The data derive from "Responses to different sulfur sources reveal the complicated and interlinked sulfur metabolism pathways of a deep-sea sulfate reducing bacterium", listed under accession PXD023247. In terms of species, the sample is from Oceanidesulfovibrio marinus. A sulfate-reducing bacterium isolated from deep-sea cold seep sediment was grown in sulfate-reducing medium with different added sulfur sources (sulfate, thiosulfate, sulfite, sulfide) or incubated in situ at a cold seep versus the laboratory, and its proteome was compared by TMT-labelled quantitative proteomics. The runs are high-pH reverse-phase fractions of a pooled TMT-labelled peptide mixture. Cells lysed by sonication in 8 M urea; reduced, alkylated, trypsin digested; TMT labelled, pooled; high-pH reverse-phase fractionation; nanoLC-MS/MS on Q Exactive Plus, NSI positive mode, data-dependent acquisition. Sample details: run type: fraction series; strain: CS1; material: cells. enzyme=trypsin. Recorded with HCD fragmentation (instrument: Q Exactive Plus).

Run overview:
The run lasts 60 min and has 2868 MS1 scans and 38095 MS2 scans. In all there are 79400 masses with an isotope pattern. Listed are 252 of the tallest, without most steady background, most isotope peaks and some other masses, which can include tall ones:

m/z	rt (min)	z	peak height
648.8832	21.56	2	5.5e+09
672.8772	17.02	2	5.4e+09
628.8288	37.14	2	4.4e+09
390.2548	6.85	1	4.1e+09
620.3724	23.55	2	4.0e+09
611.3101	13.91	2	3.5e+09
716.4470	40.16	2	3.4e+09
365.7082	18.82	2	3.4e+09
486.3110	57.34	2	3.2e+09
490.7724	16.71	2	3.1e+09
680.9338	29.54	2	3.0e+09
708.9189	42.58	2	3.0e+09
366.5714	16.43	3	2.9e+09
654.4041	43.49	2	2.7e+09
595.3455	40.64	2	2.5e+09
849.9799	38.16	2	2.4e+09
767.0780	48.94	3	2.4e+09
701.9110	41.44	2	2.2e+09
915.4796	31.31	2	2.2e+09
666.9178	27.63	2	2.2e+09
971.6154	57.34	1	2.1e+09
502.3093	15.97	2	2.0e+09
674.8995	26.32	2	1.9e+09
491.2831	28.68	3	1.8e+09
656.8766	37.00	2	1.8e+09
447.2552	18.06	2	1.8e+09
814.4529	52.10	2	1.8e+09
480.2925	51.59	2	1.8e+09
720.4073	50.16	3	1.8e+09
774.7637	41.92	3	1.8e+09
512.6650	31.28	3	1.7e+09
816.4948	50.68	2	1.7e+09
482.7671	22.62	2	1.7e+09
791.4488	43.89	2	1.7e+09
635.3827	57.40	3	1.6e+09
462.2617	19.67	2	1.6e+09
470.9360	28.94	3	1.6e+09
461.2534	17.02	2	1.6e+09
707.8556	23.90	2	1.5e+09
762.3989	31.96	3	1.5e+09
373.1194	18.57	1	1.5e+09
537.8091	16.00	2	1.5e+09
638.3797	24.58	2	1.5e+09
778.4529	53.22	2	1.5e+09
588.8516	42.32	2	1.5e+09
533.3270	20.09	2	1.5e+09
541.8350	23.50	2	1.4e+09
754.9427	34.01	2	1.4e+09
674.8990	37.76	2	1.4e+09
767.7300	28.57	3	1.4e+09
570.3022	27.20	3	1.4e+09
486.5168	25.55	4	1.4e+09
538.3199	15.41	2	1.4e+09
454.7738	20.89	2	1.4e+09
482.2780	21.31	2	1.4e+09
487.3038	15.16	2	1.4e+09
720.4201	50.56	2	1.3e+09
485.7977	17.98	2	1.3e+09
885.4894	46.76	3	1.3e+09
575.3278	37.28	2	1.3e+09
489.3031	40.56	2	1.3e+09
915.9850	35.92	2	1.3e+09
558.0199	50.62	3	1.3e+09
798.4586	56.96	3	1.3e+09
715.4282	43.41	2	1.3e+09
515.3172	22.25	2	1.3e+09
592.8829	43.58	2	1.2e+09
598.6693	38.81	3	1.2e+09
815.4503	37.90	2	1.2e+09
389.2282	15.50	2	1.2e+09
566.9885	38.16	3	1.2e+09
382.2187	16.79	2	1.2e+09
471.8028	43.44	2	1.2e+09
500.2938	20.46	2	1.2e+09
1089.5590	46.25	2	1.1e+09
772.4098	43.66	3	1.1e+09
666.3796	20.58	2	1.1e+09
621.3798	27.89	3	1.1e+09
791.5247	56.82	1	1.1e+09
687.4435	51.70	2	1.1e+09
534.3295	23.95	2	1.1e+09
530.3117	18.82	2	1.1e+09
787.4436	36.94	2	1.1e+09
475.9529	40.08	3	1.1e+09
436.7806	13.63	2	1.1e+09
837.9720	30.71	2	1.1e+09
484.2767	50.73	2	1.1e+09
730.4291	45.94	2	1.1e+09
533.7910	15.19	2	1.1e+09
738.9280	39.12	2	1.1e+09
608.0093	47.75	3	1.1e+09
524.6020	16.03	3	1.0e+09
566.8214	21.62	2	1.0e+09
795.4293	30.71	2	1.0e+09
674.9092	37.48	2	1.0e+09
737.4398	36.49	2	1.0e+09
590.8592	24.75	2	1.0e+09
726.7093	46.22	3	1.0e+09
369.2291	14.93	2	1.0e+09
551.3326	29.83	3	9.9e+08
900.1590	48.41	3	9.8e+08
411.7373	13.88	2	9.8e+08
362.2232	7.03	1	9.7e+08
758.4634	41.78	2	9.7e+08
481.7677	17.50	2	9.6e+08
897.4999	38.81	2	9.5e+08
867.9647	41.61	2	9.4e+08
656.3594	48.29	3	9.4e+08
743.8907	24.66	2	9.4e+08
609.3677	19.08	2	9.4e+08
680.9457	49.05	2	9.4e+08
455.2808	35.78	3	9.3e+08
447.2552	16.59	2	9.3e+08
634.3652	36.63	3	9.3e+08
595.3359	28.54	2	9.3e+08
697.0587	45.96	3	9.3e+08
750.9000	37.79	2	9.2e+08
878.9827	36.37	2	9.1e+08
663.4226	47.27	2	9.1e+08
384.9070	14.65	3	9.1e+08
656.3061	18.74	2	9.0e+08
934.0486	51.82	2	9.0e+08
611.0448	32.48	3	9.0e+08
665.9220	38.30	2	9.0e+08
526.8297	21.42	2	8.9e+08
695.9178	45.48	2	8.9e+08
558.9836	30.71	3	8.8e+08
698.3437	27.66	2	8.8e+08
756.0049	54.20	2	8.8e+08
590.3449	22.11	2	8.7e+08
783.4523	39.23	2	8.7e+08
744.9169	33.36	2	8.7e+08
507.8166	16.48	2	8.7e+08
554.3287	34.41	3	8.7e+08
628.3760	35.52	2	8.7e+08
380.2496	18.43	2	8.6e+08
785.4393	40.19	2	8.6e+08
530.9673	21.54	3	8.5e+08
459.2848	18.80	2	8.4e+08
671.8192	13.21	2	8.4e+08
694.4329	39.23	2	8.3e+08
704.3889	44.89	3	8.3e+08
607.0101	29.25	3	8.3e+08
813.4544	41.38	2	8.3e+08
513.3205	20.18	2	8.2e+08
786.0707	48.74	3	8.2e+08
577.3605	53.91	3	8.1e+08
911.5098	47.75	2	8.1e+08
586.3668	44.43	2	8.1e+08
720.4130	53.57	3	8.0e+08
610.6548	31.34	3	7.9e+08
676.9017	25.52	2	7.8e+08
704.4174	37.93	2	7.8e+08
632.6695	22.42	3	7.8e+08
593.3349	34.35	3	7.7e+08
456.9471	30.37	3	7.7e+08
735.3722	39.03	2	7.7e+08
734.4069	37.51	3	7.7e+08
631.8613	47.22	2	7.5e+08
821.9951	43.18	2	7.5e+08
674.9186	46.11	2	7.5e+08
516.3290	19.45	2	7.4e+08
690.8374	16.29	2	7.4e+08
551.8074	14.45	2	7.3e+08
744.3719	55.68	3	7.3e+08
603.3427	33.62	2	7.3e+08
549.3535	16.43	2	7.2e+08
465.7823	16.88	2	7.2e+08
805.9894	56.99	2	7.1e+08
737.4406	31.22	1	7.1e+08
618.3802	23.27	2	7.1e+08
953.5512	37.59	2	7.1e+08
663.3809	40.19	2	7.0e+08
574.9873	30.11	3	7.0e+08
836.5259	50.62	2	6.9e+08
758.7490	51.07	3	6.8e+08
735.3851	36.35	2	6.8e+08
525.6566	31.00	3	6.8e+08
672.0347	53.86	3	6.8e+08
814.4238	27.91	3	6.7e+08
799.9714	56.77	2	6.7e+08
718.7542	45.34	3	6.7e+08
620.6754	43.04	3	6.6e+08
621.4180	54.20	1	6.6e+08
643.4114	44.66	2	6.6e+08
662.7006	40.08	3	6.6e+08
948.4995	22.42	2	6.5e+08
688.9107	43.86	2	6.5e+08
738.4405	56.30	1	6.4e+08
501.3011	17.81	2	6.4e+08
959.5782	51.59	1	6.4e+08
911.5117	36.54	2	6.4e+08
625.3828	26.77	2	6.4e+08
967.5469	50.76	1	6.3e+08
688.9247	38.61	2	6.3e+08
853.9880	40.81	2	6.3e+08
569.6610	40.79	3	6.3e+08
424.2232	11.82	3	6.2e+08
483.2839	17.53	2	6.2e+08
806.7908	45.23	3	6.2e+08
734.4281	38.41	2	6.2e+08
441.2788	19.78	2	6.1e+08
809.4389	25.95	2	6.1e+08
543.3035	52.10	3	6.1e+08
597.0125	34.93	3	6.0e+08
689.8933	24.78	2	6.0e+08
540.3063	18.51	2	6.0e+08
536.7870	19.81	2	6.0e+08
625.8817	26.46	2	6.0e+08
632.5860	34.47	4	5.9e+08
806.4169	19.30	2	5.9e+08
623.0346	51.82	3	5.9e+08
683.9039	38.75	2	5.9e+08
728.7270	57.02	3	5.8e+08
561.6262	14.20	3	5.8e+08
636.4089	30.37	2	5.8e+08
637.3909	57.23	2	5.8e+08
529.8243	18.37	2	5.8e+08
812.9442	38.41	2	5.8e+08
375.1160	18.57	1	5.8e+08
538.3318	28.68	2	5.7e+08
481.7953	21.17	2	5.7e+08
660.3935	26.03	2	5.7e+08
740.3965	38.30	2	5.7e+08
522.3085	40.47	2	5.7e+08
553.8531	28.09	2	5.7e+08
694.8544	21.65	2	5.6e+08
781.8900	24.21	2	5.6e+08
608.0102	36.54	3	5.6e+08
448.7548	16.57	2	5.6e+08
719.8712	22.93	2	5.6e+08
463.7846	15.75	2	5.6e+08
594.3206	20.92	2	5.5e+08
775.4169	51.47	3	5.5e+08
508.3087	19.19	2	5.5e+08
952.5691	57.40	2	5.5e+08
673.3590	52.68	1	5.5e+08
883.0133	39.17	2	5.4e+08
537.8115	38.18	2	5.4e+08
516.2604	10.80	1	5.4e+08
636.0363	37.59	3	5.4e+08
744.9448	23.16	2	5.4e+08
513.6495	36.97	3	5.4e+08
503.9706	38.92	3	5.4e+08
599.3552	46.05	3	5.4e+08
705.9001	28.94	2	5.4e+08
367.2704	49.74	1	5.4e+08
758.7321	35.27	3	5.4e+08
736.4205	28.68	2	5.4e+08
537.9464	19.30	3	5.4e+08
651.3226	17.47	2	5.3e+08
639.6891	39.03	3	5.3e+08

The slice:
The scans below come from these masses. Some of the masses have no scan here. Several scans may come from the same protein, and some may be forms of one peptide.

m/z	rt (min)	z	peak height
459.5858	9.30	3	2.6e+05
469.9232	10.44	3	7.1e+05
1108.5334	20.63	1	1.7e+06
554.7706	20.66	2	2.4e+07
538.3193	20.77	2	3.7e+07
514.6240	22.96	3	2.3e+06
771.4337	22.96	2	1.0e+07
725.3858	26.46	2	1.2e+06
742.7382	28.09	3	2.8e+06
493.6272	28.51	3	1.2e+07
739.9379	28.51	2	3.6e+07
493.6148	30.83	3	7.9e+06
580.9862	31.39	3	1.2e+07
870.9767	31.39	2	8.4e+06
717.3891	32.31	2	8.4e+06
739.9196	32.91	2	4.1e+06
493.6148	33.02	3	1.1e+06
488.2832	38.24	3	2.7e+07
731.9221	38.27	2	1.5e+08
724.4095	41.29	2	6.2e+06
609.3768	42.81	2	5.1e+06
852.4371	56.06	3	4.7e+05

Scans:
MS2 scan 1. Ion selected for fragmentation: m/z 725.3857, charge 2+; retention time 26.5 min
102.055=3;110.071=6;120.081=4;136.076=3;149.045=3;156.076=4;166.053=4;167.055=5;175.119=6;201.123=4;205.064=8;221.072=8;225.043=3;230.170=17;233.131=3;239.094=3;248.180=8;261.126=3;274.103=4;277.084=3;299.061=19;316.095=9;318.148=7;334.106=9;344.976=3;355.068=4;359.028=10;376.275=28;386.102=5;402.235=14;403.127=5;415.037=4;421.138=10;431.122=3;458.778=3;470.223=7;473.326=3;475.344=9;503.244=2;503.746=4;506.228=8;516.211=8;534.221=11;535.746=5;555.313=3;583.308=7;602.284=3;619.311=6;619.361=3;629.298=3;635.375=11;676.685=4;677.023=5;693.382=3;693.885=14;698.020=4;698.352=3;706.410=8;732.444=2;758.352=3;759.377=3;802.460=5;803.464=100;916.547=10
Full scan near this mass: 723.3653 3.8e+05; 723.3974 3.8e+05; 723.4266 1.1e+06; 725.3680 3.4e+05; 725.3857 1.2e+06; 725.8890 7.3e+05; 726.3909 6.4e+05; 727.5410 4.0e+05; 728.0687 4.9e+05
Fragment matches:
m/z 376.275: y1 +K(+229.16)
m/z 475.344: y2 +V
m/z 635.375: y3 +C(+57.02)
m/z 706.410: y4 +A
m/z 803.464: y5 +P
m/z 402.235: y5^2+
m/z 916.547: y6 +L
m/z 458.778: y6^2+
m/z 201.123: b2 +IS
m/z 534.221: b5 +EGM(+15.99)
m/z 470.223: b5-64
m/z 516.211: b5-18
m/z 583.308: b6-64
m/z 629.298: b6-18
m/z 506.228: a5
m/z 693.382: prec-64^2+
m/z 205.064: internal GM(+15.99)
m/z 233.131: internal M(+15.99)L-28
m/z 261.126: internal M(+15.99)L
m/z 274.103: internal SEG
m/z 316.095: internal EGM(+15.99)-18
m/z 318.148: internal GM(+15.99)L
m/z 334.106: internal EGM(+15.99)
m/z 421.138: internal SEGM(+15.99)
m/z 102.055: imm(E)
m/z 230.170: cleaved tag
Candidates:
1. ISEGM(+15.99)LPAC(+57.02)VK(+229.16) - 99%

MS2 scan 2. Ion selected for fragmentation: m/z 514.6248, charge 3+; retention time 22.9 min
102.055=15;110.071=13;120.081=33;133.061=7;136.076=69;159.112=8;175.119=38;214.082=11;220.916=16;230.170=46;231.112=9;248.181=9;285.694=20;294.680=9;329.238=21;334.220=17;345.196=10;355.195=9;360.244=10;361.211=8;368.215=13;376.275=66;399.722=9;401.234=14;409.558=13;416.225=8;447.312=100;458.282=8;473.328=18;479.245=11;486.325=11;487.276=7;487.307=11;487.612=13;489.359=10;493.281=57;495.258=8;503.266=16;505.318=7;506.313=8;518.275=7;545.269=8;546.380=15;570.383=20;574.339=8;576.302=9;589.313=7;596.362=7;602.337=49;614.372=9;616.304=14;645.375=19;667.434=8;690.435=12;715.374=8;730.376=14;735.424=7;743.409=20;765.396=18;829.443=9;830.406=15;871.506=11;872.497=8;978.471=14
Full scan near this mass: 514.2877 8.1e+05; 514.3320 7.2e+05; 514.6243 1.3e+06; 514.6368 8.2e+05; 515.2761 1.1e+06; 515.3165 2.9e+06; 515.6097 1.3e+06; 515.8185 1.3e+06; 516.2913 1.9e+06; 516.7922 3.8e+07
Fragment matches:
m/z 376.275: y1 +K(+229.16)
m/z 447.312: y2 +A
m/z 546.380: y3 +V
m/z 690.435: y5 +GS
m/z 503.266: b3 +(+229.16)-GDT
m/z 602.337: b4 +V
m/z 765.396: b5 +Y
m/z 978.471: b8-18
m/z 574.339: a4
m/z 136.076: imm(Y)
m/z 230.170: cleaved tag
Candidates:
1. (+229.16)-GDTVYSGSVAK(+229.16) - 99%
Further peaks fit a co-eluting peptide: (+229.16)-AMSGPGVVAEGSPR (3+, m/z 515.28): y1 175.119, y4 416.225, y5 545.269, b4 576.302, y6 616.304, y7 715.374, b6 730.376, b7 829.443

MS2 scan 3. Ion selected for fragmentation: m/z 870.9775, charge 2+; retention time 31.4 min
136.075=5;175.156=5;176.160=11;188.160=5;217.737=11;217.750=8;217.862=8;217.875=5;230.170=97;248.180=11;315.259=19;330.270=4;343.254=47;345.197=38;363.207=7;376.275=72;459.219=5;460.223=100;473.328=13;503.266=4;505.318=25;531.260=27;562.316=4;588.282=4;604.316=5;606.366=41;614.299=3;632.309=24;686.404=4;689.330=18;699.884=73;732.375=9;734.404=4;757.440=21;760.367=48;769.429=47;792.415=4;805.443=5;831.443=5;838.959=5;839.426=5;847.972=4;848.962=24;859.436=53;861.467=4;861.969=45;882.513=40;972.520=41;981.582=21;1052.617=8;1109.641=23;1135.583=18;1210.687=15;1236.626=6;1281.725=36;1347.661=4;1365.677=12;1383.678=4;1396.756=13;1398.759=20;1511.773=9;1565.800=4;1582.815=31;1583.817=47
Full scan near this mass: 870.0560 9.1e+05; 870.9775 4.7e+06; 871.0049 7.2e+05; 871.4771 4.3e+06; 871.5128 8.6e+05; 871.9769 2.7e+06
Fragment matches:
m/z 376.275: y1 +K(+229.16)
m/z 505.318: y2 +E
m/z 606.366: y3 +T
m/z 769.429: y4 +Y
m/z 882.513: y5 +L
m/z 981.582: y6 +V
m/z 1052.617: y7 +A
m/z 1109.641: y8 +G
m/z 1210.687: y9 +T
m/z 1281.725: y10 +A
m/z 1396.756: y11 +D
m/z 345.197: b1 +(+229.16)-D
m/z 460.223: b2 +D
m/z 531.260: b3 +A
m/z 632.309: b4 +T
m/z 689.330: b5 +G
m/z 760.367: b6 +A
m/z 859.436: b7 +V
m/z 972.520: b8 +L
m/z 1135.583: b9 +Y
m/z 1236.626: b10 +T
m/z 1365.677: b11 +E
m/z 614.299: b4-18
m/z 1347.661: b11-18
m/z 503.266: a3
m/z 604.316: a4
m/z 732.375: a6
m/z 831.443: a7
m/z 861.969: prec-18^2+
m/z 136.075: imm(Y)
m/z 230.170: cleaved tag
Candidates:
1. (+229.16)-DDATGAVLYTEK(+229.16) - 99%

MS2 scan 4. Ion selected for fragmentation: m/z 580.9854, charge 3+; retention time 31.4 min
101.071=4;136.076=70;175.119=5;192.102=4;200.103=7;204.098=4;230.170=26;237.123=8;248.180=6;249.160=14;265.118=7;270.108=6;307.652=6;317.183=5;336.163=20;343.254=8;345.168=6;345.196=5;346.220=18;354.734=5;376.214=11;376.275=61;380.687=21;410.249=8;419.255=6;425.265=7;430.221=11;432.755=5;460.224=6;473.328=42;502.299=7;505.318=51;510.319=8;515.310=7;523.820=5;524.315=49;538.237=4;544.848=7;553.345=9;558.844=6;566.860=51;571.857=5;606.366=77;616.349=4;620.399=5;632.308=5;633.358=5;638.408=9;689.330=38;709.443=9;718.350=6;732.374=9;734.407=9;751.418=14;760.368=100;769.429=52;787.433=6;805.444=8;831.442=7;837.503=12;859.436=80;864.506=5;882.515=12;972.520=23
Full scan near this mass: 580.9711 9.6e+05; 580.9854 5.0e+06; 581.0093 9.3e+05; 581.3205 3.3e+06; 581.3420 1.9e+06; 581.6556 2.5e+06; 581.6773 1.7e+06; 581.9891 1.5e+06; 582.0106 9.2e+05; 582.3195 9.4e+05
Same neutral mass as scan 3, at another charge and at about the same time. The peaks in common include that scan's b6, b7, b8, y1, y2, y3, y4 and y5.
Fragment matches:
m/z 376.275: y1 +K(+229.16)
m/z 505.318: y2 +E
m/z 606.366: y3 +T
m/z 769.429: y4 +Y
m/z 882.515: y5 +L
m/z 345.196: b1 +(+229.16)-D
m/z 460.224: b2 +D
m/z 632.308: b4 +AT
m/z 689.330: b5 +G
m/z 760.368: b6 +A
m/z 859.436: b7 +V
m/z 972.520: b8 +L
m/z 751.418: y4-18
m/z 376.214: y4-18^2+
m/z 864.506: y5-18
m/z 432.755: y5-18^2+
m/z 732.374: a6
m/z 831.442: a7
m/z 237.123: internal YT-28
m/z 265.118: internal YT
m/z 136.076: imm(Y)
m/z 230.170: cleaved tag
Candidates:
1. (+229.16)-DDATGAVLYTEK(+229.16) - 99%

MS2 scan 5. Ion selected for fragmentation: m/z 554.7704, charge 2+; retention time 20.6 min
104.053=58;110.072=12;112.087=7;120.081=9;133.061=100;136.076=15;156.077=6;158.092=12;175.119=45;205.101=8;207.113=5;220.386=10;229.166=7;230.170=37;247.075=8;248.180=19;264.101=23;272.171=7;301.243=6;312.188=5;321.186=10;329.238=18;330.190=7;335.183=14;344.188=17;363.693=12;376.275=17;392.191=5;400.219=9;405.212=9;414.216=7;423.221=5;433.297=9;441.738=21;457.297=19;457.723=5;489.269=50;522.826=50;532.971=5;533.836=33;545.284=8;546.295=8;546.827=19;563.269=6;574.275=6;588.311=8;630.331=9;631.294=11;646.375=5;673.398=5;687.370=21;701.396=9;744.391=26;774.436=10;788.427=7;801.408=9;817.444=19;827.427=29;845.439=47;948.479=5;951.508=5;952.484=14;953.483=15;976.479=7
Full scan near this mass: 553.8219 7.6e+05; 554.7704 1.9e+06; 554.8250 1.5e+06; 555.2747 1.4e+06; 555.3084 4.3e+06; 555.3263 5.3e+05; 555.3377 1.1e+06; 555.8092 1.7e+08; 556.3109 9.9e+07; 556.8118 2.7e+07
Fragment matches:
m/z 133.061: y1 +N
m/z 264.101: y2 +M
m/z 329.238: b1 +(+229.16)-V
m/z 489.269: b2 +C(+57.02)
m/z 687.370: b4 +PT
m/z 744.391: b5 +G
m/z 845.439: b6 +T
m/z 976.479: b7 +M
m/z 247.075: y2-17
m/z 827.427: b6-18
m/z 301.243: a1
m/z 817.444: a6
m/z 948.479: a7
m/z 104.053: imm(M)
m/z 230.170: cleaved tag
Candidates:
1. (+229.16)-VC(+57.02)PTGTMN - 99%

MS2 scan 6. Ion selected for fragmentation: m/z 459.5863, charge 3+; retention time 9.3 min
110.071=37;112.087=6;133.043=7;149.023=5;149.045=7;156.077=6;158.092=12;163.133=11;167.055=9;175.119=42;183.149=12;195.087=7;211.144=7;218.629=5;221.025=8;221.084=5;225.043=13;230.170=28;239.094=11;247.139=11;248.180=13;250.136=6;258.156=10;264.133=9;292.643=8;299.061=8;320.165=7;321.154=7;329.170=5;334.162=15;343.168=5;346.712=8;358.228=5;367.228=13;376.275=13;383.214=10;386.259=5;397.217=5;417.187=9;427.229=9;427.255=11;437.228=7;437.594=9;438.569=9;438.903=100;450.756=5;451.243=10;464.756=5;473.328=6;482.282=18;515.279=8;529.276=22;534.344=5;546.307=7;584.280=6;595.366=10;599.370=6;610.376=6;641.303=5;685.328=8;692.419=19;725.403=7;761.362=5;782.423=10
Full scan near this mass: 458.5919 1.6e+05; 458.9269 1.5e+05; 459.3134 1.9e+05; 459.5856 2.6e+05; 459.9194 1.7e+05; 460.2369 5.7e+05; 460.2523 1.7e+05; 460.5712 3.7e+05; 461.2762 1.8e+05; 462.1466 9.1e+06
Fragment matches:
m/z 175.119: y1 +R
m/z 383.214: y3 +AH
m/z 482.282: y4 +V
m/z 595.366: y5 +L
m/z 692.419: y6 +P
m/z 346.712: y6^2+
m/z 367.228: b1 +(+229.16)-H
m/z 264.133: b2^2+ +C(+57.02)
m/z 584.280: b3 +G
m/z 292.643: b3^2+
m/z 685.328: b4 +T
m/z 343.168: b4^2+
m/z 158.092: y1-17
m/z 334.162: b4-18^2+
m/z 110.071: imm(H)
m/z 112.087: imm(R-17)
m/z 133.043: imm(C(cam))
m/z 230.170: cleaved tag
Candidates:
1. (+229.16)-HC(+57.02)GTPLVAHR - 99%

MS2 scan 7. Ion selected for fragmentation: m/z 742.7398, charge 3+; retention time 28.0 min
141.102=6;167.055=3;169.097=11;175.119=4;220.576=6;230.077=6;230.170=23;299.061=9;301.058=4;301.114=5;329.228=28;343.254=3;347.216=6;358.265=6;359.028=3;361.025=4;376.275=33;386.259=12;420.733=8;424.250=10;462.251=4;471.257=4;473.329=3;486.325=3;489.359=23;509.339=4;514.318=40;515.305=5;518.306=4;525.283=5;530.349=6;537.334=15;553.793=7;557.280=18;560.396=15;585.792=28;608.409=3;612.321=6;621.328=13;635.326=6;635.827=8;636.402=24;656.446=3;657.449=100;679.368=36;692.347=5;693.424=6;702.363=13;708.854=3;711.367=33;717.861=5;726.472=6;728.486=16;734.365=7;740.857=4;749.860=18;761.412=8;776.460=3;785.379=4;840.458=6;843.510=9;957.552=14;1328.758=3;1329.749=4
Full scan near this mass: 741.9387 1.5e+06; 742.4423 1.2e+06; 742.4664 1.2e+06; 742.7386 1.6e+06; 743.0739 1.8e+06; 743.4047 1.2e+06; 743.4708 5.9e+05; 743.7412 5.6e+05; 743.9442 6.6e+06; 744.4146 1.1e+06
Fragment matches:
m/z 376.275: y1 +K(+229.16)
m/z 489.359: y2 +L
m/z 560.396: y3 +A
m/z 657.449: y4 +P
m/z 329.228: y4^2+
m/z 728.486: y5 +A
m/z 843.510: y6 +D
m/z 957.552: y7 +N
m/z 424.250: b2 +(+229.16)-GH
m/z 537.334: b3 +L
m/z 636.402: b4 +V
m/z 693.424: b5 +G
m/z 347.216: b5^2+
m/z 840.458: b6 +M(+15.99)
m/z 420.733: b6^2+
m/z 471.257: b7^2+ +T
m/z 557.280: b9^2+ +GD
m/z 585.792: b10^2+ +G
m/z 635.326: b11^2+ +V
m/z 692.347: b12^2+ +N
m/z 749.860: b13^2+ +D
m/z 785.379: b14^2+ +A
m/z 358.265: y1-18
m/z 776.460: b6-64
m/z 462.251: b7-18^2+
m/z 740.857: b13-18^2+
m/z 509.339: a3
m/z 608.409: a4
m/z 141.102: internal AP-28
m/z 169.097: internal AP
m/z 230.077: internal ND
m/z 301.114: internal NDA
m/z 230.170: cleaved tag
m/z 635.827: b11^2+ iso1
Candidates:
1. (+229.16)-GHLVGM(+15.99)TGDGVNDAPALK(+229.16) - 99%

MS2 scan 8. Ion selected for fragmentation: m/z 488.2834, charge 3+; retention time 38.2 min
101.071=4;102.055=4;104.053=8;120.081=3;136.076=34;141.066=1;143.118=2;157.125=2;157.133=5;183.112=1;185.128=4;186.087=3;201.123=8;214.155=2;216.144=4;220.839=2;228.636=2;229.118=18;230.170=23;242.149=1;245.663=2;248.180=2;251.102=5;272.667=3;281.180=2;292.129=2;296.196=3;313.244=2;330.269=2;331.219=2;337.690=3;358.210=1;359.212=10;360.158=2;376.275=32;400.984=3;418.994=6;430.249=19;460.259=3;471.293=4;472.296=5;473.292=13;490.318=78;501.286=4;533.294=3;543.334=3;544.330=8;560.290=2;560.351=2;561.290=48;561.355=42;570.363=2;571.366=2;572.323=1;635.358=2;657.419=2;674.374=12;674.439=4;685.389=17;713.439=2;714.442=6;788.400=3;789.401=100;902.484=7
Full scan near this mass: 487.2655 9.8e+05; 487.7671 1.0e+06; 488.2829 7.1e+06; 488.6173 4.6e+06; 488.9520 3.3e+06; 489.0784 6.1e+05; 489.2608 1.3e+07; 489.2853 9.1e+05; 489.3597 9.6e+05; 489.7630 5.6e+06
Fragment matches:
m/z 376.275: y1 +K(+229.16)
m/z 490.318: y2 +N
m/z 245.663: y2^2+
m/z 561.355: y3 +A
m/z 281.180: y3^2+
m/z 674.439: y4 +L
m/z 359.212: b1 +(+229.16)-E
m/z 430.249: b2 +A
m/z 561.290: b3 +M
m/z 674.374: b4 +L
m/z 789.401: b5 +D
m/z 902.484: b6 +L
m/z 473.292: y2-17
m/z 544.330: y3-17
m/z 272.667: y3-17^2+
m/z 331.219: a1
m/z 533.294: a3
m/z 157.133: internal LA-28
m/z 185.128: internal LA
m/z 186.087: internal AN
m/z 201.123: internal LD-28
m/z 229.118: internal LD
m/z 360.158: internal MLD
m/z 102.055: imm(E)
m/z 104.053: imm(M)
m/z 230.170: cleaved tag
Candidates:
1. (+229.16)-EAMLDLANK(+229.16) - 99%

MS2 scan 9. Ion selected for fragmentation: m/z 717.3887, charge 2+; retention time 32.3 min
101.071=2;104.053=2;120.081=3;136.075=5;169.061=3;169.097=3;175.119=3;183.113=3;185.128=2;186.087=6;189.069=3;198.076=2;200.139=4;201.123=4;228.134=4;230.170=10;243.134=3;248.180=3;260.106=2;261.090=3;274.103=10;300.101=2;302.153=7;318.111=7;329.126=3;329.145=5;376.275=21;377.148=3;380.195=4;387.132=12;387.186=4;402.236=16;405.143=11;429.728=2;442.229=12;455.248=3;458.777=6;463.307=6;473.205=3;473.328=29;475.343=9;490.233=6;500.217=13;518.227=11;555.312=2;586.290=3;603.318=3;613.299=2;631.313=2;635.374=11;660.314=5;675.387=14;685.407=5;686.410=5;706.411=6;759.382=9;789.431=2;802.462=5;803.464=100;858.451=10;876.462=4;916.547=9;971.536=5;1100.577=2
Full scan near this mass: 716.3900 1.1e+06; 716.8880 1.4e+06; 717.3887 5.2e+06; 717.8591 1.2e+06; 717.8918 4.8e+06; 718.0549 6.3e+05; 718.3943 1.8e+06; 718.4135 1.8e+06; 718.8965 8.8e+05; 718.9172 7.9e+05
Compared with scan 1, this peptide measures about 15.99 Da lighter. Shared peaks include scan 1's y1, y2, y3, y4, y5, y5^2+, y6 and y6^2+. Shifted by that mass: that scan's b5 to 518.227.
Fragment matches:
m/z 376.275: y1 +K(+229.16)
m/z 475.343: y2 +V
m/z 635.374: y3 +C(+57.02)
m/z 706.411: y4 +A
m/z 803.464: y5 +P
m/z 402.236: y5^2+
m/z 916.547: y6 +L
m/z 458.777: y6^2+
m/z 201.123: b2 +IS
m/z 387.186: b4 +EG
m/z 518.227: b5 +M
m/z 631.313: b6 +L
m/z 183.113: b2-18
m/z 500.217: b5-18
m/z 613.299: b6-18
m/z 490.233: a5
m/z 603.318: a6
m/z 169.097: internal PA
m/z 189.069: internal GM
m/z 260.106: internal C(+57.02)V
m/z 274.103: internal SEG
m/z 300.101: internal EGM-18
m/z 302.153: internal GML
m/z 318.111: internal EGM
m/z 329.126: internal PAC(+57.02)
m/z 405.143: internal SEGM
m/z 104.053: imm(M)
m/z 230.170: cleaved tag
Candidates:
1. ISEGMLPAC(+57.02)VK(+229.16) - 99%

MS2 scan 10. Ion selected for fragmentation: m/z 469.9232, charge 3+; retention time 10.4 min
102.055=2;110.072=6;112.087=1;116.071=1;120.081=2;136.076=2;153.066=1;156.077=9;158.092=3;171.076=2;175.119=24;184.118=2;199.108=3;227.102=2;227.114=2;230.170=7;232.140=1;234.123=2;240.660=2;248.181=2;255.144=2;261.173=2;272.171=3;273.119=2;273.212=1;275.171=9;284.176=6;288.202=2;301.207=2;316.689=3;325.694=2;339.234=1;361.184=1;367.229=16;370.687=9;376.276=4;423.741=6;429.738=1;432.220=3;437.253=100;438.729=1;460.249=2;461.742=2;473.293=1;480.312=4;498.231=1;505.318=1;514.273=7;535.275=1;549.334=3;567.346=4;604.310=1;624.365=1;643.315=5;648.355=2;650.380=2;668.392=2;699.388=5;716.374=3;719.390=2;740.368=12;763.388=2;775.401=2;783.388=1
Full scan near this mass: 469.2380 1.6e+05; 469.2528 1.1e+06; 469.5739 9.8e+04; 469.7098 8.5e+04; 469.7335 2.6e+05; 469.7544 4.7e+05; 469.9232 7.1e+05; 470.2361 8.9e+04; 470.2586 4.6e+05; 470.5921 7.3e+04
Fragment matches:
m/z 175.119: y1 +R
m/z 272.171: y2 +P
m/z 514.273: y4 +NQ
m/z 643.315: y5 +E
m/z 740.368: y6 +P
m/z 370.687: y6^2+
m/z 367.229: b1 +(+229.16)-H
m/z 184.118: b1^2+
m/z 480.312: b2 +L
m/z 240.660: b2^2+
m/z 567.346: b3 +S
m/z 284.176: b3^2+
m/z 668.392: b4 +T
m/z 158.092: y1-17
m/z 255.144: y2-17
m/z 549.334: b3-18
m/z 275.171: b3-18^2+
m/z 650.380: b4-18
m/z 325.694: b4-18^2+
m/z 339.234: a1
m/z 102.055: imm(E)
m/z 110.072: imm(H)
m/z 112.087: imm(R-17)
m/z 230.170: cleaved tag
Candidates:
1. (+229.16)-HLSTPENQPR - 99%

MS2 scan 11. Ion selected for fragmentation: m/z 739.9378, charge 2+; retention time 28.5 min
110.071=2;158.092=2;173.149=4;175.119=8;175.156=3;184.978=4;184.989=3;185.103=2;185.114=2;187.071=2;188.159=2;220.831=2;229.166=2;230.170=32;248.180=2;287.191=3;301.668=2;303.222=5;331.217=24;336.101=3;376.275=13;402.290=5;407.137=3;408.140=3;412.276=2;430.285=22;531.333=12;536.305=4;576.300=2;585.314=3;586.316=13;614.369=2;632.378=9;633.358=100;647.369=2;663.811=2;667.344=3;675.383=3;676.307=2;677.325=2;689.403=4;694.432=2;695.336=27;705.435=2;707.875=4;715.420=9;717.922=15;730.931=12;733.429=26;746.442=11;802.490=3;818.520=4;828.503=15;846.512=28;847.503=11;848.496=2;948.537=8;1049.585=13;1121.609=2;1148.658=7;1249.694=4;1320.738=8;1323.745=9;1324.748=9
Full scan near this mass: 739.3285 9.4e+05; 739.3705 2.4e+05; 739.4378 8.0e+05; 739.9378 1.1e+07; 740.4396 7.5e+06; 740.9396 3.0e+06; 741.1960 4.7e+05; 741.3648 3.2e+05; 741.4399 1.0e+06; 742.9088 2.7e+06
Fragment matches:
m/z 376.275: y1 +K(+229.16)
m/z 536.305: y2 +C(+57.02)
m/z 633.358: y3 +P
m/z 746.442: y4 +I
m/z 948.537: y6 +TT
m/z 1049.585: y7 +T
m/z 1148.658: y8 +V
m/z 331.217: b1 +(+229.16)-T
m/z 430.285: b2 +V
m/z 531.333: b3 +T
m/z 632.378: b4 +T
m/z 733.429: b5 +T
m/z 846.512: b6 +I
m/z 412.276: b2-18
m/z 614.369: b4-18
m/z 715.420: b5-18
m/z 828.503: b6-18
m/z 303.222: a1
m/z 402.290: a2
m/z 705.435: a5
m/z 818.520: a6
m/z 730.931: prec-18^2+
m/z 230.170: cleaved tag
Candidates:
1. (+229.16)-TVTTTIPC(+57.02)K(+229.16) - 99%

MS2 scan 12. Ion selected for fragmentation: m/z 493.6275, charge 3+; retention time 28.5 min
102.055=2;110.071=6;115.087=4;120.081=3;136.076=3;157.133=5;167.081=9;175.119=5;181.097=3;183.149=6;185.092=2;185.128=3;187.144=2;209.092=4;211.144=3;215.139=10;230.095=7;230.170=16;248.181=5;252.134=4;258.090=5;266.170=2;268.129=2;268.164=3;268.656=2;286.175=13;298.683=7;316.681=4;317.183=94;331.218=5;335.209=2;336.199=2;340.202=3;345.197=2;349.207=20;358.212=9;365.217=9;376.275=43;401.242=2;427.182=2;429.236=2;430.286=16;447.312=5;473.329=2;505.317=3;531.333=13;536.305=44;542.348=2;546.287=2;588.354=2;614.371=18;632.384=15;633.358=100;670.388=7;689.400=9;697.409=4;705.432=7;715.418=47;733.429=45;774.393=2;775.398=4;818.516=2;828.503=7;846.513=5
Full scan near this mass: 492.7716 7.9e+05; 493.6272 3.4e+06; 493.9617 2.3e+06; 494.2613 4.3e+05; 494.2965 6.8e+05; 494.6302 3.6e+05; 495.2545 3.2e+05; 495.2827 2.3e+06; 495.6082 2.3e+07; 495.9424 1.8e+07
Same neutral mass as scan 11, at another charge and at about the same time. Recurring here: that scan's b2, b3, b4, b5, b6, y1, y2 and y3.
Fragment matches:
m/z 376.275: y1 +K(+229.16)
m/z 536.305: y2 +C(+57.02)
m/z 268.656: y2^2+
m/z 633.358: y3 +P
m/z 317.183: y3^2+
m/z 331.218: b1 +(+229.16)-T
m/z 430.286: b2 +V
m/z 531.333: b3 +T
m/z 632.384: b4 +T
m/z 733.429: b5 +T
m/z 846.513: b6 +I
m/z 614.371: b4-18
m/z 715.418: b5-18
m/z 828.503: b6-18
m/z 705.432: a5
m/z 818.516: a6
m/z 183.149: internal IP-28
m/z 187.144: internal TI-28
m/z 211.144: internal IP
m/z 215.139: internal TI
m/z 230.095: internal PC(+57.02)-28
m/z 258.090: internal PC(+57.02)
m/z 230.170: cleaved tag
Candidates:
1. (+229.16)-TVTTTIPC(+57.02)K(+229.16) - 99%

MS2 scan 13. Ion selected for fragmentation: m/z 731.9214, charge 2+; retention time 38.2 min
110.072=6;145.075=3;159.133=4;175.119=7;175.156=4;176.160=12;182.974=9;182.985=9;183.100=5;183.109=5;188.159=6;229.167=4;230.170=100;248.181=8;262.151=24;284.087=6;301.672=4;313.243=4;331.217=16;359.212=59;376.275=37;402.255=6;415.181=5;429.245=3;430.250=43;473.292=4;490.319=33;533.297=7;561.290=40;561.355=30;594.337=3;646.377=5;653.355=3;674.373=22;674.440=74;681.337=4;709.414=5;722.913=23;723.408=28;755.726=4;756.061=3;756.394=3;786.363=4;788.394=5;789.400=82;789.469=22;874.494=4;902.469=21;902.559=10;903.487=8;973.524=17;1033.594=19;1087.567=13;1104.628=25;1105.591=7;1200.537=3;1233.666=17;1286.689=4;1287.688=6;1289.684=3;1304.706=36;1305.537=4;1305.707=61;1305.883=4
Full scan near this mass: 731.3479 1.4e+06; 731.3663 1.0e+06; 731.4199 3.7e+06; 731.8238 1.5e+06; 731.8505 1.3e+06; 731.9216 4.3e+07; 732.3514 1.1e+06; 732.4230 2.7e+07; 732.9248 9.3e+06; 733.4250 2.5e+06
The same neutral mass as scan 8, at another charge and at about the same time. Shared peaks include that scan's b2, b3, b4, b5, y1, y2, y3 and y4.
Fragment matches:
m/z 376.275: y1 +K(+229.16)
m/z 490.319: y2 +N
m/z 561.355: y3 +A
m/z 674.440: y4 +L
m/z 789.469: y5 +D
m/z 1033.594: y7 +ML
m/z 1104.628: y8 +A
m/z 359.212: b1 +(+229.16)-E
m/z 430.250: b2 +A
m/z 561.290: b3 +M
m/z 674.373: b4 +L
m/z 789.400: b5 +D
m/z 973.524: b7 +LA
m/z 1087.567: b8 +N
m/z 473.292: y2-17
m/z 331.217: a1
m/z 402.255: a2
m/z 533.297: a3
m/z 646.377: a4
m/z 722.913: prec-18^2+
m/z 723.408: prec-17^2+
m/z 230.170: cleaved tag
Candidates:
1. (+229.16)-EAMLDLANK(+229.16) - 99%

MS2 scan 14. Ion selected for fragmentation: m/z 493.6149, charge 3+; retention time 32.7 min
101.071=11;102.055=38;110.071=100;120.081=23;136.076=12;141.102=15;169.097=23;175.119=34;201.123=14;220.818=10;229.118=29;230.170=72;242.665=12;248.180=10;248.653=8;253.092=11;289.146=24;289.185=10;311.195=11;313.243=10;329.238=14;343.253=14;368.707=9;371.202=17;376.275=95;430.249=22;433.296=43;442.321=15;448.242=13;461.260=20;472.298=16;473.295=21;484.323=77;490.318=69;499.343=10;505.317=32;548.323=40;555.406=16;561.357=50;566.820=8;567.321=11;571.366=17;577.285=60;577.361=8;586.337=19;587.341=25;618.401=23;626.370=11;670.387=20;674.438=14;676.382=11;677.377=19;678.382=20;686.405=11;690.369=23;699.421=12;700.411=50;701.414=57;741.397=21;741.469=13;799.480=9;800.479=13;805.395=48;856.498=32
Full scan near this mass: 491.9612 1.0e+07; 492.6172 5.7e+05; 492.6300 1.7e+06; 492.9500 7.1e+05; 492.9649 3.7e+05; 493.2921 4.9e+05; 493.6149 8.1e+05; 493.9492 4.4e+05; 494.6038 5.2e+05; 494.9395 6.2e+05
Against scan 8, the neutral mass is about 15.99 Da heavier. Shared peaks include that scan's b2, y1, y2, y3 and y4. Moved by the same mass: that scan's b3 to 577.285, b4 to 690.369, b5 to 805.395.
Fragment matches:
m/z 376.275: y1 +K(+229.16)
m/z 490.318: y2 +N
m/z 561.357: y3 +A
m/z 674.438: y4 +L
m/z 430.249: b2 +(+229.16)-EA
m/z 577.285: b3 +M(+15.99)
m/z 690.369: b4 +L
m/z 805.395: b5 +D
m/z 473.295: y2-17
m/z 626.370: b4-64
m/z 741.397: b5-64
m/z 102.055: imm(E)
m/z 230.170: cleaved tag
Candidates:
1. (+229.16)-EAM(+15.99)LDLANK(+229.16) - 99%

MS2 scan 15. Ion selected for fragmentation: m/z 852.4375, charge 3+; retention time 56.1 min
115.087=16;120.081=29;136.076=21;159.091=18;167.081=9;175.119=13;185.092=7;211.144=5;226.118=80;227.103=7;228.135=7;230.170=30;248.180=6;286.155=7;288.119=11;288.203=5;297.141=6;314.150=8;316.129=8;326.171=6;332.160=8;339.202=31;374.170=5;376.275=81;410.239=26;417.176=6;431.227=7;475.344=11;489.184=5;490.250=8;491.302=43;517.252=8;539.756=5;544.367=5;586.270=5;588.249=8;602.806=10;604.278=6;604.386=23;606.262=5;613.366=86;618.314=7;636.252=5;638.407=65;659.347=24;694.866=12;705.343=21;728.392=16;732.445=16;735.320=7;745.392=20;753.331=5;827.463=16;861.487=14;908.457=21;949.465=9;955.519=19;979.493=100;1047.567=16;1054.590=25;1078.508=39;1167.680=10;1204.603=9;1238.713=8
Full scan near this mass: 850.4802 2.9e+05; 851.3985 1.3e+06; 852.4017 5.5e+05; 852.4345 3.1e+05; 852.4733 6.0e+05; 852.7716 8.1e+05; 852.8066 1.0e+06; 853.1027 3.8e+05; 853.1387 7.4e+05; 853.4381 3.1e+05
Fragment matches:
m/z 376.275: y1 +K(+229.16)
m/z 491.302: y2 +D
m/z 604.386: y3 +I
m/z 732.445: y4 +Q
m/z 861.487: y5 +E
m/z 1047.567: y6 +W
m/z 618.314: b3 +(+229.16)-MQE
m/z 705.343: b4 +S
m/z 949.465: b6 +PF
m/z 1078.508: b7 +E
m/z 314.150: internal SPF-18
m/z 332.160: internal SPF
m/z 374.170: internal PFE
m/z 431.227: internal PSFV
m/z 120.081: imm(F)
m/z 159.091: imm(W)
m/z 230.170: cleaved tag
Candidates:
1. (+229.16)-MQESPFEPSFVWEQIDK(+229.16) - 99%
Further peaks fit a co-eluting peptide: (+229.16)-AELSDYAPQLAIVQVDPEVIR (3+, m/z 852.47): y1 175.119, y2 288.203, y5 613.366, y6 728.392, b5 745.392, y7 827.463, b6 908.457, y8 955.519, b7 979.493, y9 1054.590, y10 1167.680, b9 1204.603, y11 1238.713

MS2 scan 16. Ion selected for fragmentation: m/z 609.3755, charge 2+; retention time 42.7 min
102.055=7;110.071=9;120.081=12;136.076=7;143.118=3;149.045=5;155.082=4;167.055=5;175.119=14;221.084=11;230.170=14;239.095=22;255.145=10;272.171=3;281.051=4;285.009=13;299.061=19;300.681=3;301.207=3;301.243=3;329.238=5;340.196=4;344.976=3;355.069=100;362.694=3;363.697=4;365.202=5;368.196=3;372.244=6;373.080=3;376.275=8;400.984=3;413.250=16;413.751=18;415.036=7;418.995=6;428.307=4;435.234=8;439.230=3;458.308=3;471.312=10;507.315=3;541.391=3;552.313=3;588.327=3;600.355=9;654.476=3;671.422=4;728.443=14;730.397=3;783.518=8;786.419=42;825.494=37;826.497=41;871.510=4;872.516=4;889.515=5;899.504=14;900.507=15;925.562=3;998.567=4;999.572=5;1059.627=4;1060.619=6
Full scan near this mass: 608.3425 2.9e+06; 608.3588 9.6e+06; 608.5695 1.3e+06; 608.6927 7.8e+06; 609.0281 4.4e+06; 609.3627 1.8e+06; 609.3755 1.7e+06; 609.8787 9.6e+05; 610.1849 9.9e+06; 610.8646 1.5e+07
Fragment matches:
m/z 175.119: y1 +R
m/z 272.171: y2 +P
m/z 435.234: y3 +Y
m/z 889.515: y7
m/z 329.238: b1 +(+229.16)-V
m/z 428.307: b2 +V
m/z 541.391: b3 +L
m/z 654.476: b4 +L
m/z 783.518: b5 +E
m/z 255.145: y2-17
m/z 871.510: y7-18
m/z 301.243: a1
m/z 102.055: imm(E)
m/z 136.076: imm(Y)
m/z 230.170: cleaved tag
m/z 872.516: y7-18 iso1
Candidates:
1. (+229.16)-VVLLEYPR - 90%

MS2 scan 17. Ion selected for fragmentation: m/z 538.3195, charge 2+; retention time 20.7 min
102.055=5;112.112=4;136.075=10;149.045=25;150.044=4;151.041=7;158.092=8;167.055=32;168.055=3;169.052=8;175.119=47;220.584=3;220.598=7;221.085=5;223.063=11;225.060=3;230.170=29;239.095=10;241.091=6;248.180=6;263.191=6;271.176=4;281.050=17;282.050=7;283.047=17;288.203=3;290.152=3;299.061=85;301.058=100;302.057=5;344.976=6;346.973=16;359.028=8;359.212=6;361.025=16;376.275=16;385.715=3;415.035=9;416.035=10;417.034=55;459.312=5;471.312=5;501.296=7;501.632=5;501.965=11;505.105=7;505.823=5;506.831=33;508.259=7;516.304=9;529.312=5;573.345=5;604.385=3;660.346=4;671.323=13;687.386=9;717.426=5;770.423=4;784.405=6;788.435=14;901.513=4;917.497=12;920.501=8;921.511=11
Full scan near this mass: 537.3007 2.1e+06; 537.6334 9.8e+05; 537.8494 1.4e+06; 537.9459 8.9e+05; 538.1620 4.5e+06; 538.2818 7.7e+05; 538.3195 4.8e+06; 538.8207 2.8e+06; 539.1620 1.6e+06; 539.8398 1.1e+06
Fragment matches:
m/z 175.119: y1 +R
m/z 288.203: y2 +L
m/z 717.426: y6
m/z 359.212: b1 +(+229.16)-E
m/z 573.345: b3 +TL
m/z 687.386: b4 +N
m/z 788.435: b5 +T
m/z 901.513: b6 +L
m/z 158.092: y1-17
m/z 271.176: y2-17
m/z 770.423: b5-18
m/z 529.312: prec-18^2+
m/z 102.055: imm(E)
m/z 230.170: cleaved tag
Candidates:
1. (+229.16)-ETLNTLR - 90%

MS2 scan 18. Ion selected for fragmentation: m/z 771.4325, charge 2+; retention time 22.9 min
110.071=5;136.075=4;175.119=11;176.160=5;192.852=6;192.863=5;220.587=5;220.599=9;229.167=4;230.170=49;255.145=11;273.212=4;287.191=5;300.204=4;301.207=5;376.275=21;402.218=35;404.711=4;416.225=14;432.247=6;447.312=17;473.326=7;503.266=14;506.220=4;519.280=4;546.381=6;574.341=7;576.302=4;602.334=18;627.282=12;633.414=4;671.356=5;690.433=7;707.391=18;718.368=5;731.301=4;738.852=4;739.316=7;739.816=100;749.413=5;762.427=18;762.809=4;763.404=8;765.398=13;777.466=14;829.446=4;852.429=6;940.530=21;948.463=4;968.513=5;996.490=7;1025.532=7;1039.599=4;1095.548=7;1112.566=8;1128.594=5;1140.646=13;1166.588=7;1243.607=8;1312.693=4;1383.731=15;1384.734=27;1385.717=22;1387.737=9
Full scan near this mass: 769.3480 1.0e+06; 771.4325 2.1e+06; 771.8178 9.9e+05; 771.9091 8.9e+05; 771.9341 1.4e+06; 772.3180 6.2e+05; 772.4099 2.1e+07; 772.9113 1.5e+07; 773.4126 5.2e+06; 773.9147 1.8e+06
Same neutral mass as scan 2, in a different charge state and at about the same time. Shared peaks include scan 2's b3, b4, b5, y1, y2, y3 and y5.
Fragment matches:
m/z 376.275: y1 +K(+229.16)
m/z 447.312: y2 +A
m/z 546.381: y3 +V
m/z 633.414: y4 +S
m/z 690.433: y5 +G
m/z 777.466: y6 +S
m/z 940.530: y7 +Y
m/z 1039.599: y8 +V
m/z 1140.646: y9 +T
m/z 287.191: b1 +(+229.16)-G
m/z 402.218: b2 +D
m/z 503.266: b3 +T
m/z 602.334: b4 +V
m/z 765.398: b5 +Y
m/z 852.429: b6 +S
m/z 996.490: b8 +GS
m/z 1095.548: b9 +V
m/z 1166.588: b10 +A
m/z 574.341: a4
m/z 762.427: prec-18^2+
m/z 136.075: imm(Y)
m/z 230.170: cleaved tag
Candidates:
1. (+229.16)-GDTVYSGSVAK(+229.16) - 99%
Further peaks fit a co-eluting peptide: (+229.16)-AMSGPGVVAEGSPR (2+, m/z 772.41): y1 175.119, y4 416.225, b2 432.247, b3 519.280, b4 576.302, b7 829.446, y10 968.513, y11 1025.532, y12 1112.566, b10 1128.594, y13 1243.607

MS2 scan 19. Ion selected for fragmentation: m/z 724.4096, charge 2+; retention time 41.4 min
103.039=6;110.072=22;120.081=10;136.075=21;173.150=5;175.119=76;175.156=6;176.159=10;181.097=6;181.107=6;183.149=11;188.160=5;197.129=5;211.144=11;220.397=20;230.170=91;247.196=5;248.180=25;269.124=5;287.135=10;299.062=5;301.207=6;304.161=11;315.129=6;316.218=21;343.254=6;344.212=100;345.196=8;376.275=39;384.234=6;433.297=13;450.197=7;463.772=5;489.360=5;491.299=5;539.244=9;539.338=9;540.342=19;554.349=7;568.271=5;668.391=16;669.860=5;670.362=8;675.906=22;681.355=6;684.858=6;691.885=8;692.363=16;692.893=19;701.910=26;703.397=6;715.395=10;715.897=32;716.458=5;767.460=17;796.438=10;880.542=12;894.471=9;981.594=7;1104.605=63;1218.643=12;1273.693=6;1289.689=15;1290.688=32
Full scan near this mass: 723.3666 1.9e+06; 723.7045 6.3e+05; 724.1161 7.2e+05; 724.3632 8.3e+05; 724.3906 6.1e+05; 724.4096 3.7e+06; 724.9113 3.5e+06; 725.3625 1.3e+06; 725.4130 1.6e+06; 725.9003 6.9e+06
Fragment matches:
m/z 175.119: y1 +R
m/z 304.161: y2 +E
m/z 568.271: y4 +TY
m/z 681.355: y5 +L
m/z 894.471: y7 +NV
m/z 1104.605: y9 +PL
m/z 344.212: b1 +(+229.16)-N
m/z 554.349: b3 +PL
m/z 668.391: b4 +N
m/z 767.460: b5 +V
m/z 880.542: b6 +L
m/z 981.594: b7 +T
m/z 1273.693: b9 +YE
m/z 287.135: y2-17
m/z 450.197: y3-17
m/z 316.218: a1
m/z 715.395: prec-18^2+
m/z 715.897: prec-17^2+
m/z 183.149: internal PL-28
m/z 211.144: internal PL
m/z 136.075: imm(Y)
m/z 230.170: cleaved tag
Candidates:
1. (+229.16)-NPLNVLTYER - 99%

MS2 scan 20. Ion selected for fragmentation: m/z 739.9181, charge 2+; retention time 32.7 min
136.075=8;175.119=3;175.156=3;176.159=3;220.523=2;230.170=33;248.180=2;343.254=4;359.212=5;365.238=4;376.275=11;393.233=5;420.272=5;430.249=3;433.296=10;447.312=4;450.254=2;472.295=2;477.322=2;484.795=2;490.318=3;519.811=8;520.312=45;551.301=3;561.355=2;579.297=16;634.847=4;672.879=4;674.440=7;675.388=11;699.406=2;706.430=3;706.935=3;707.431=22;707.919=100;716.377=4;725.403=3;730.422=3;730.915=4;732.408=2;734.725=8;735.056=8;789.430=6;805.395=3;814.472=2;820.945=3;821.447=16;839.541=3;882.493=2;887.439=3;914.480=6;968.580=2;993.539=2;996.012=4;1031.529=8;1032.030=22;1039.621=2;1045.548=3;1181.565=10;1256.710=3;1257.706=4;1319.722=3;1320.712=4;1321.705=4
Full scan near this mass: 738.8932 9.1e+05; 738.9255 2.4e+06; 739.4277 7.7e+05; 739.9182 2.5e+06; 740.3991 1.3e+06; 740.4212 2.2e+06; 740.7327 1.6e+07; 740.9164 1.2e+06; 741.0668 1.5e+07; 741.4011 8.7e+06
The same neutral mass as scan 14, in a different charge state and at about the same time. Recurring here: that scan's b2, b5, y1, y2, y3 and y4.
Fragment matches:
m/z 376.275: y1 +K(+229.16)
m/z 490.318: y2 +N
m/z 561.355: y3 +A
m/z 674.440: y4 +L
m/z 359.212: b1 +(+229.16)-E
m/z 430.249: b2 +A
m/z 805.395: b5 +M(+15.99)LD
m/z 707.919: prec-64^2+
m/z 730.915: prec-18^2+
m/z 230.170: cleaved tag
Candidates:
1. (+229.16)-EAM(+15.99)LDLANK(+229.16) - 90%

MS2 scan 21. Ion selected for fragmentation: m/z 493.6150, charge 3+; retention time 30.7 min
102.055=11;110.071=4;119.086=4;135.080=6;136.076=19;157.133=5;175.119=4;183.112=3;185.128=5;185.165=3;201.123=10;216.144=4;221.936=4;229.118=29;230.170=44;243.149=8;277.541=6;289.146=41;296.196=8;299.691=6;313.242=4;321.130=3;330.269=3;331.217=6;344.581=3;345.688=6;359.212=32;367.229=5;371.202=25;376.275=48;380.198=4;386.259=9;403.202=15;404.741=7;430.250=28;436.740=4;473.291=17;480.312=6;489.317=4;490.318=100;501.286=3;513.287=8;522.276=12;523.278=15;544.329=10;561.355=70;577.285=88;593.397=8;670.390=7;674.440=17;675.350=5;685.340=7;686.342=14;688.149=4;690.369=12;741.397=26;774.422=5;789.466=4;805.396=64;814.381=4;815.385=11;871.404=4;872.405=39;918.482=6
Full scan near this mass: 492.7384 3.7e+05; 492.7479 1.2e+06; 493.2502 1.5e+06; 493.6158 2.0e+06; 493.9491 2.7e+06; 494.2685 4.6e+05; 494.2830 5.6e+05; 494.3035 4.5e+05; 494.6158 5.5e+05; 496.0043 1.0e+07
Same precursor as scan 14, but 2 min earlier. Recurring here: scan 14's b2, b3, b4, b5, y1, y2, y3 and y4.
Fragment matches:
m/z 376.275: y1 +K(+229.16)
m/z 490.318: y2 +N
m/z 561.355: y3 +A
m/z 674.440: y4 +L
m/z 789.466: y5 +D
m/z 359.212: b1 +(+229.16)-E
m/z 430.250: b2 +A
m/z 577.285: b3 +M(+15.99)
m/z 690.369: b4 +L
m/z 805.396: b5 +D
m/z 918.482: b6 +L
m/z 473.291: y2-17
m/z 544.329: y3-17
m/z 513.287: b3-64
m/z 741.397: b5-64
m/z 331.217: a1
m/z 157.133: internal LA-28
m/z 185.128: internal LA
m/z 201.123: internal LD-28
m/z 229.118: internal LD
m/z 102.055: imm(E)
m/z 230.170: cleaved tag
Candidates:
1. (+229.16)-EAM(+15.99)LDLANK(+229.16) - 99%

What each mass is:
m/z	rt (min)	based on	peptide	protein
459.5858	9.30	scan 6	(+229.16)-HC(+57.02)GTPLVAHR	Uncharacterized protein (A0A6P1ZMK2)
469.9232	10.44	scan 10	(+229.16)-HLSTPENQPR	Plasma-membrane proton-efflux P-type ATPase (A0ABX6NEG7)
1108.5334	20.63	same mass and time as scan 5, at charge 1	(+229.16)-VC(+57.02)PTGTMN	Formate dehydrogenase (A0A6P1ZEJ8)
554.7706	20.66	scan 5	(+229.16)-VC(+57.02)PTGTMN	Formate dehydrogenase (A0A6P1ZEJ8)
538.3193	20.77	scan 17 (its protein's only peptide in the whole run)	(+229.16)-ETLNTLR	Putative zinc-finger domain-containing protein (A0A6P1ZKD7) (rests on one peptide)
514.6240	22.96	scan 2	(+229.16)-GDTVYSGSVAK(+229.16)	Plasma-membrane proton-efflux P-type ATPase (A0ABX6NEG7)
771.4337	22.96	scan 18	(+229.16)-GDTVYSGSVAK(+229.16)	Plasma-membrane proton-efflux P-type ATPase (A0ABX6NEG7)
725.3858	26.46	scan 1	ISEGM(+15.99)LPAC(+57.02)VK(+229.16)	Formate dehydrogenase (A0A6P1ZEJ8)
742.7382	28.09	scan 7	(+229.16)-GHLVGM(+15.99)TGDGVNDAPALK(+229.16)	Plasma-membrane proton-efflux P-type ATPase (A0ABX6NEG7)
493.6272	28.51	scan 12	(+229.16)-TVTTTIPC(+57.02)K(+229.16)	Uncharacterized protein (A0A6P1ZMK2)
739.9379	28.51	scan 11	(+229.16)-TVTTTIPC(+57.02)K(+229.16)	Uncharacterized protein (A0A6P1ZMK2)
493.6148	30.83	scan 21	(+229.16)-EAM(+15.99)LDLANK(+229.16)	Formate dehydrogenase (A0A6P1ZEJ8)
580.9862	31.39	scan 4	(+229.16)-DDATGAVLYTEK(+229.16)	Formate dehydrogenase (A0A6P1ZEJ8)
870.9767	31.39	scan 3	(+229.16)-DDATGAVLYTEK(+229.16)	Formate dehydrogenase (A0A6P1ZEJ8)
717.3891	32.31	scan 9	ISEGMLPAC(+57.02)VK(+229.16)	Formate dehydrogenase (A0A6P1ZEJ8)
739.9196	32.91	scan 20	(+229.16)-EAM(+15.99)LDLANK(+229.16)	Formate dehydrogenase (A0A6P1ZEJ8)
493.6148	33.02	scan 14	(+229.16)-EAM(+15.99)LDLANK(+229.16)	Formate dehydrogenase (A0A6P1ZEJ8)
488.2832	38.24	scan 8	(+229.16)-EAMLDLANK(+229.16)	Formate dehydrogenase (A0A6P1ZEJ8)
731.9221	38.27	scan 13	(+229.16)-EAMLDLANK(+229.16)	Formate dehydrogenase (A0A6P1ZEJ8)
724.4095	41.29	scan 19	(+229.16)-NPLNVLTYER	Mechanosensitive ion channel family protein (A0ABX6NIT8)
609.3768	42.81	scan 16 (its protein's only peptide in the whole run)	(+229.16)-VVLLEYPR	DUF502 domain-containing protein (A0A6P1ZJY6) (rests on one peptide)
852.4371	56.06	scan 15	(+229.16)-MQESPFEPSFVWEQIDK(+229.16)	Mechanosensitive ion channel family protein (A0ABX6NIT8)

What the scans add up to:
- Scans 1, 3, 4, 5, 8, 9, 13, 14, 20 and 21: 4 peptides of Formate dehydrogenase (DQK91_15335, A0A6P1ZEJ8). These scans cover residues 97-108, 148-166 and 171-179 of its 244 residues.
- Scans 2, 7, 10 and 18: 3 peptides of Plasma-membrane proton-efflux P-type ATPase (E8L03_08600, A0ABX6NEG7). These scans cover residues 180-190, 554-571 and 805-814 of its 830 residues.
- Scans 6, 11 and 12: 2 peptides of Uncharacterized protein (DQK91_07125, A0A6P1ZMK2). These scans cover residues 10-28 of its 69 residues.
- Scans 15 and 19: 2 peptides of Mechanosensitive ion channel family protein (E8L03_16905, A0ABX6NIT8). These scans cover residues 1-17 and 177-186 of its 309 residues.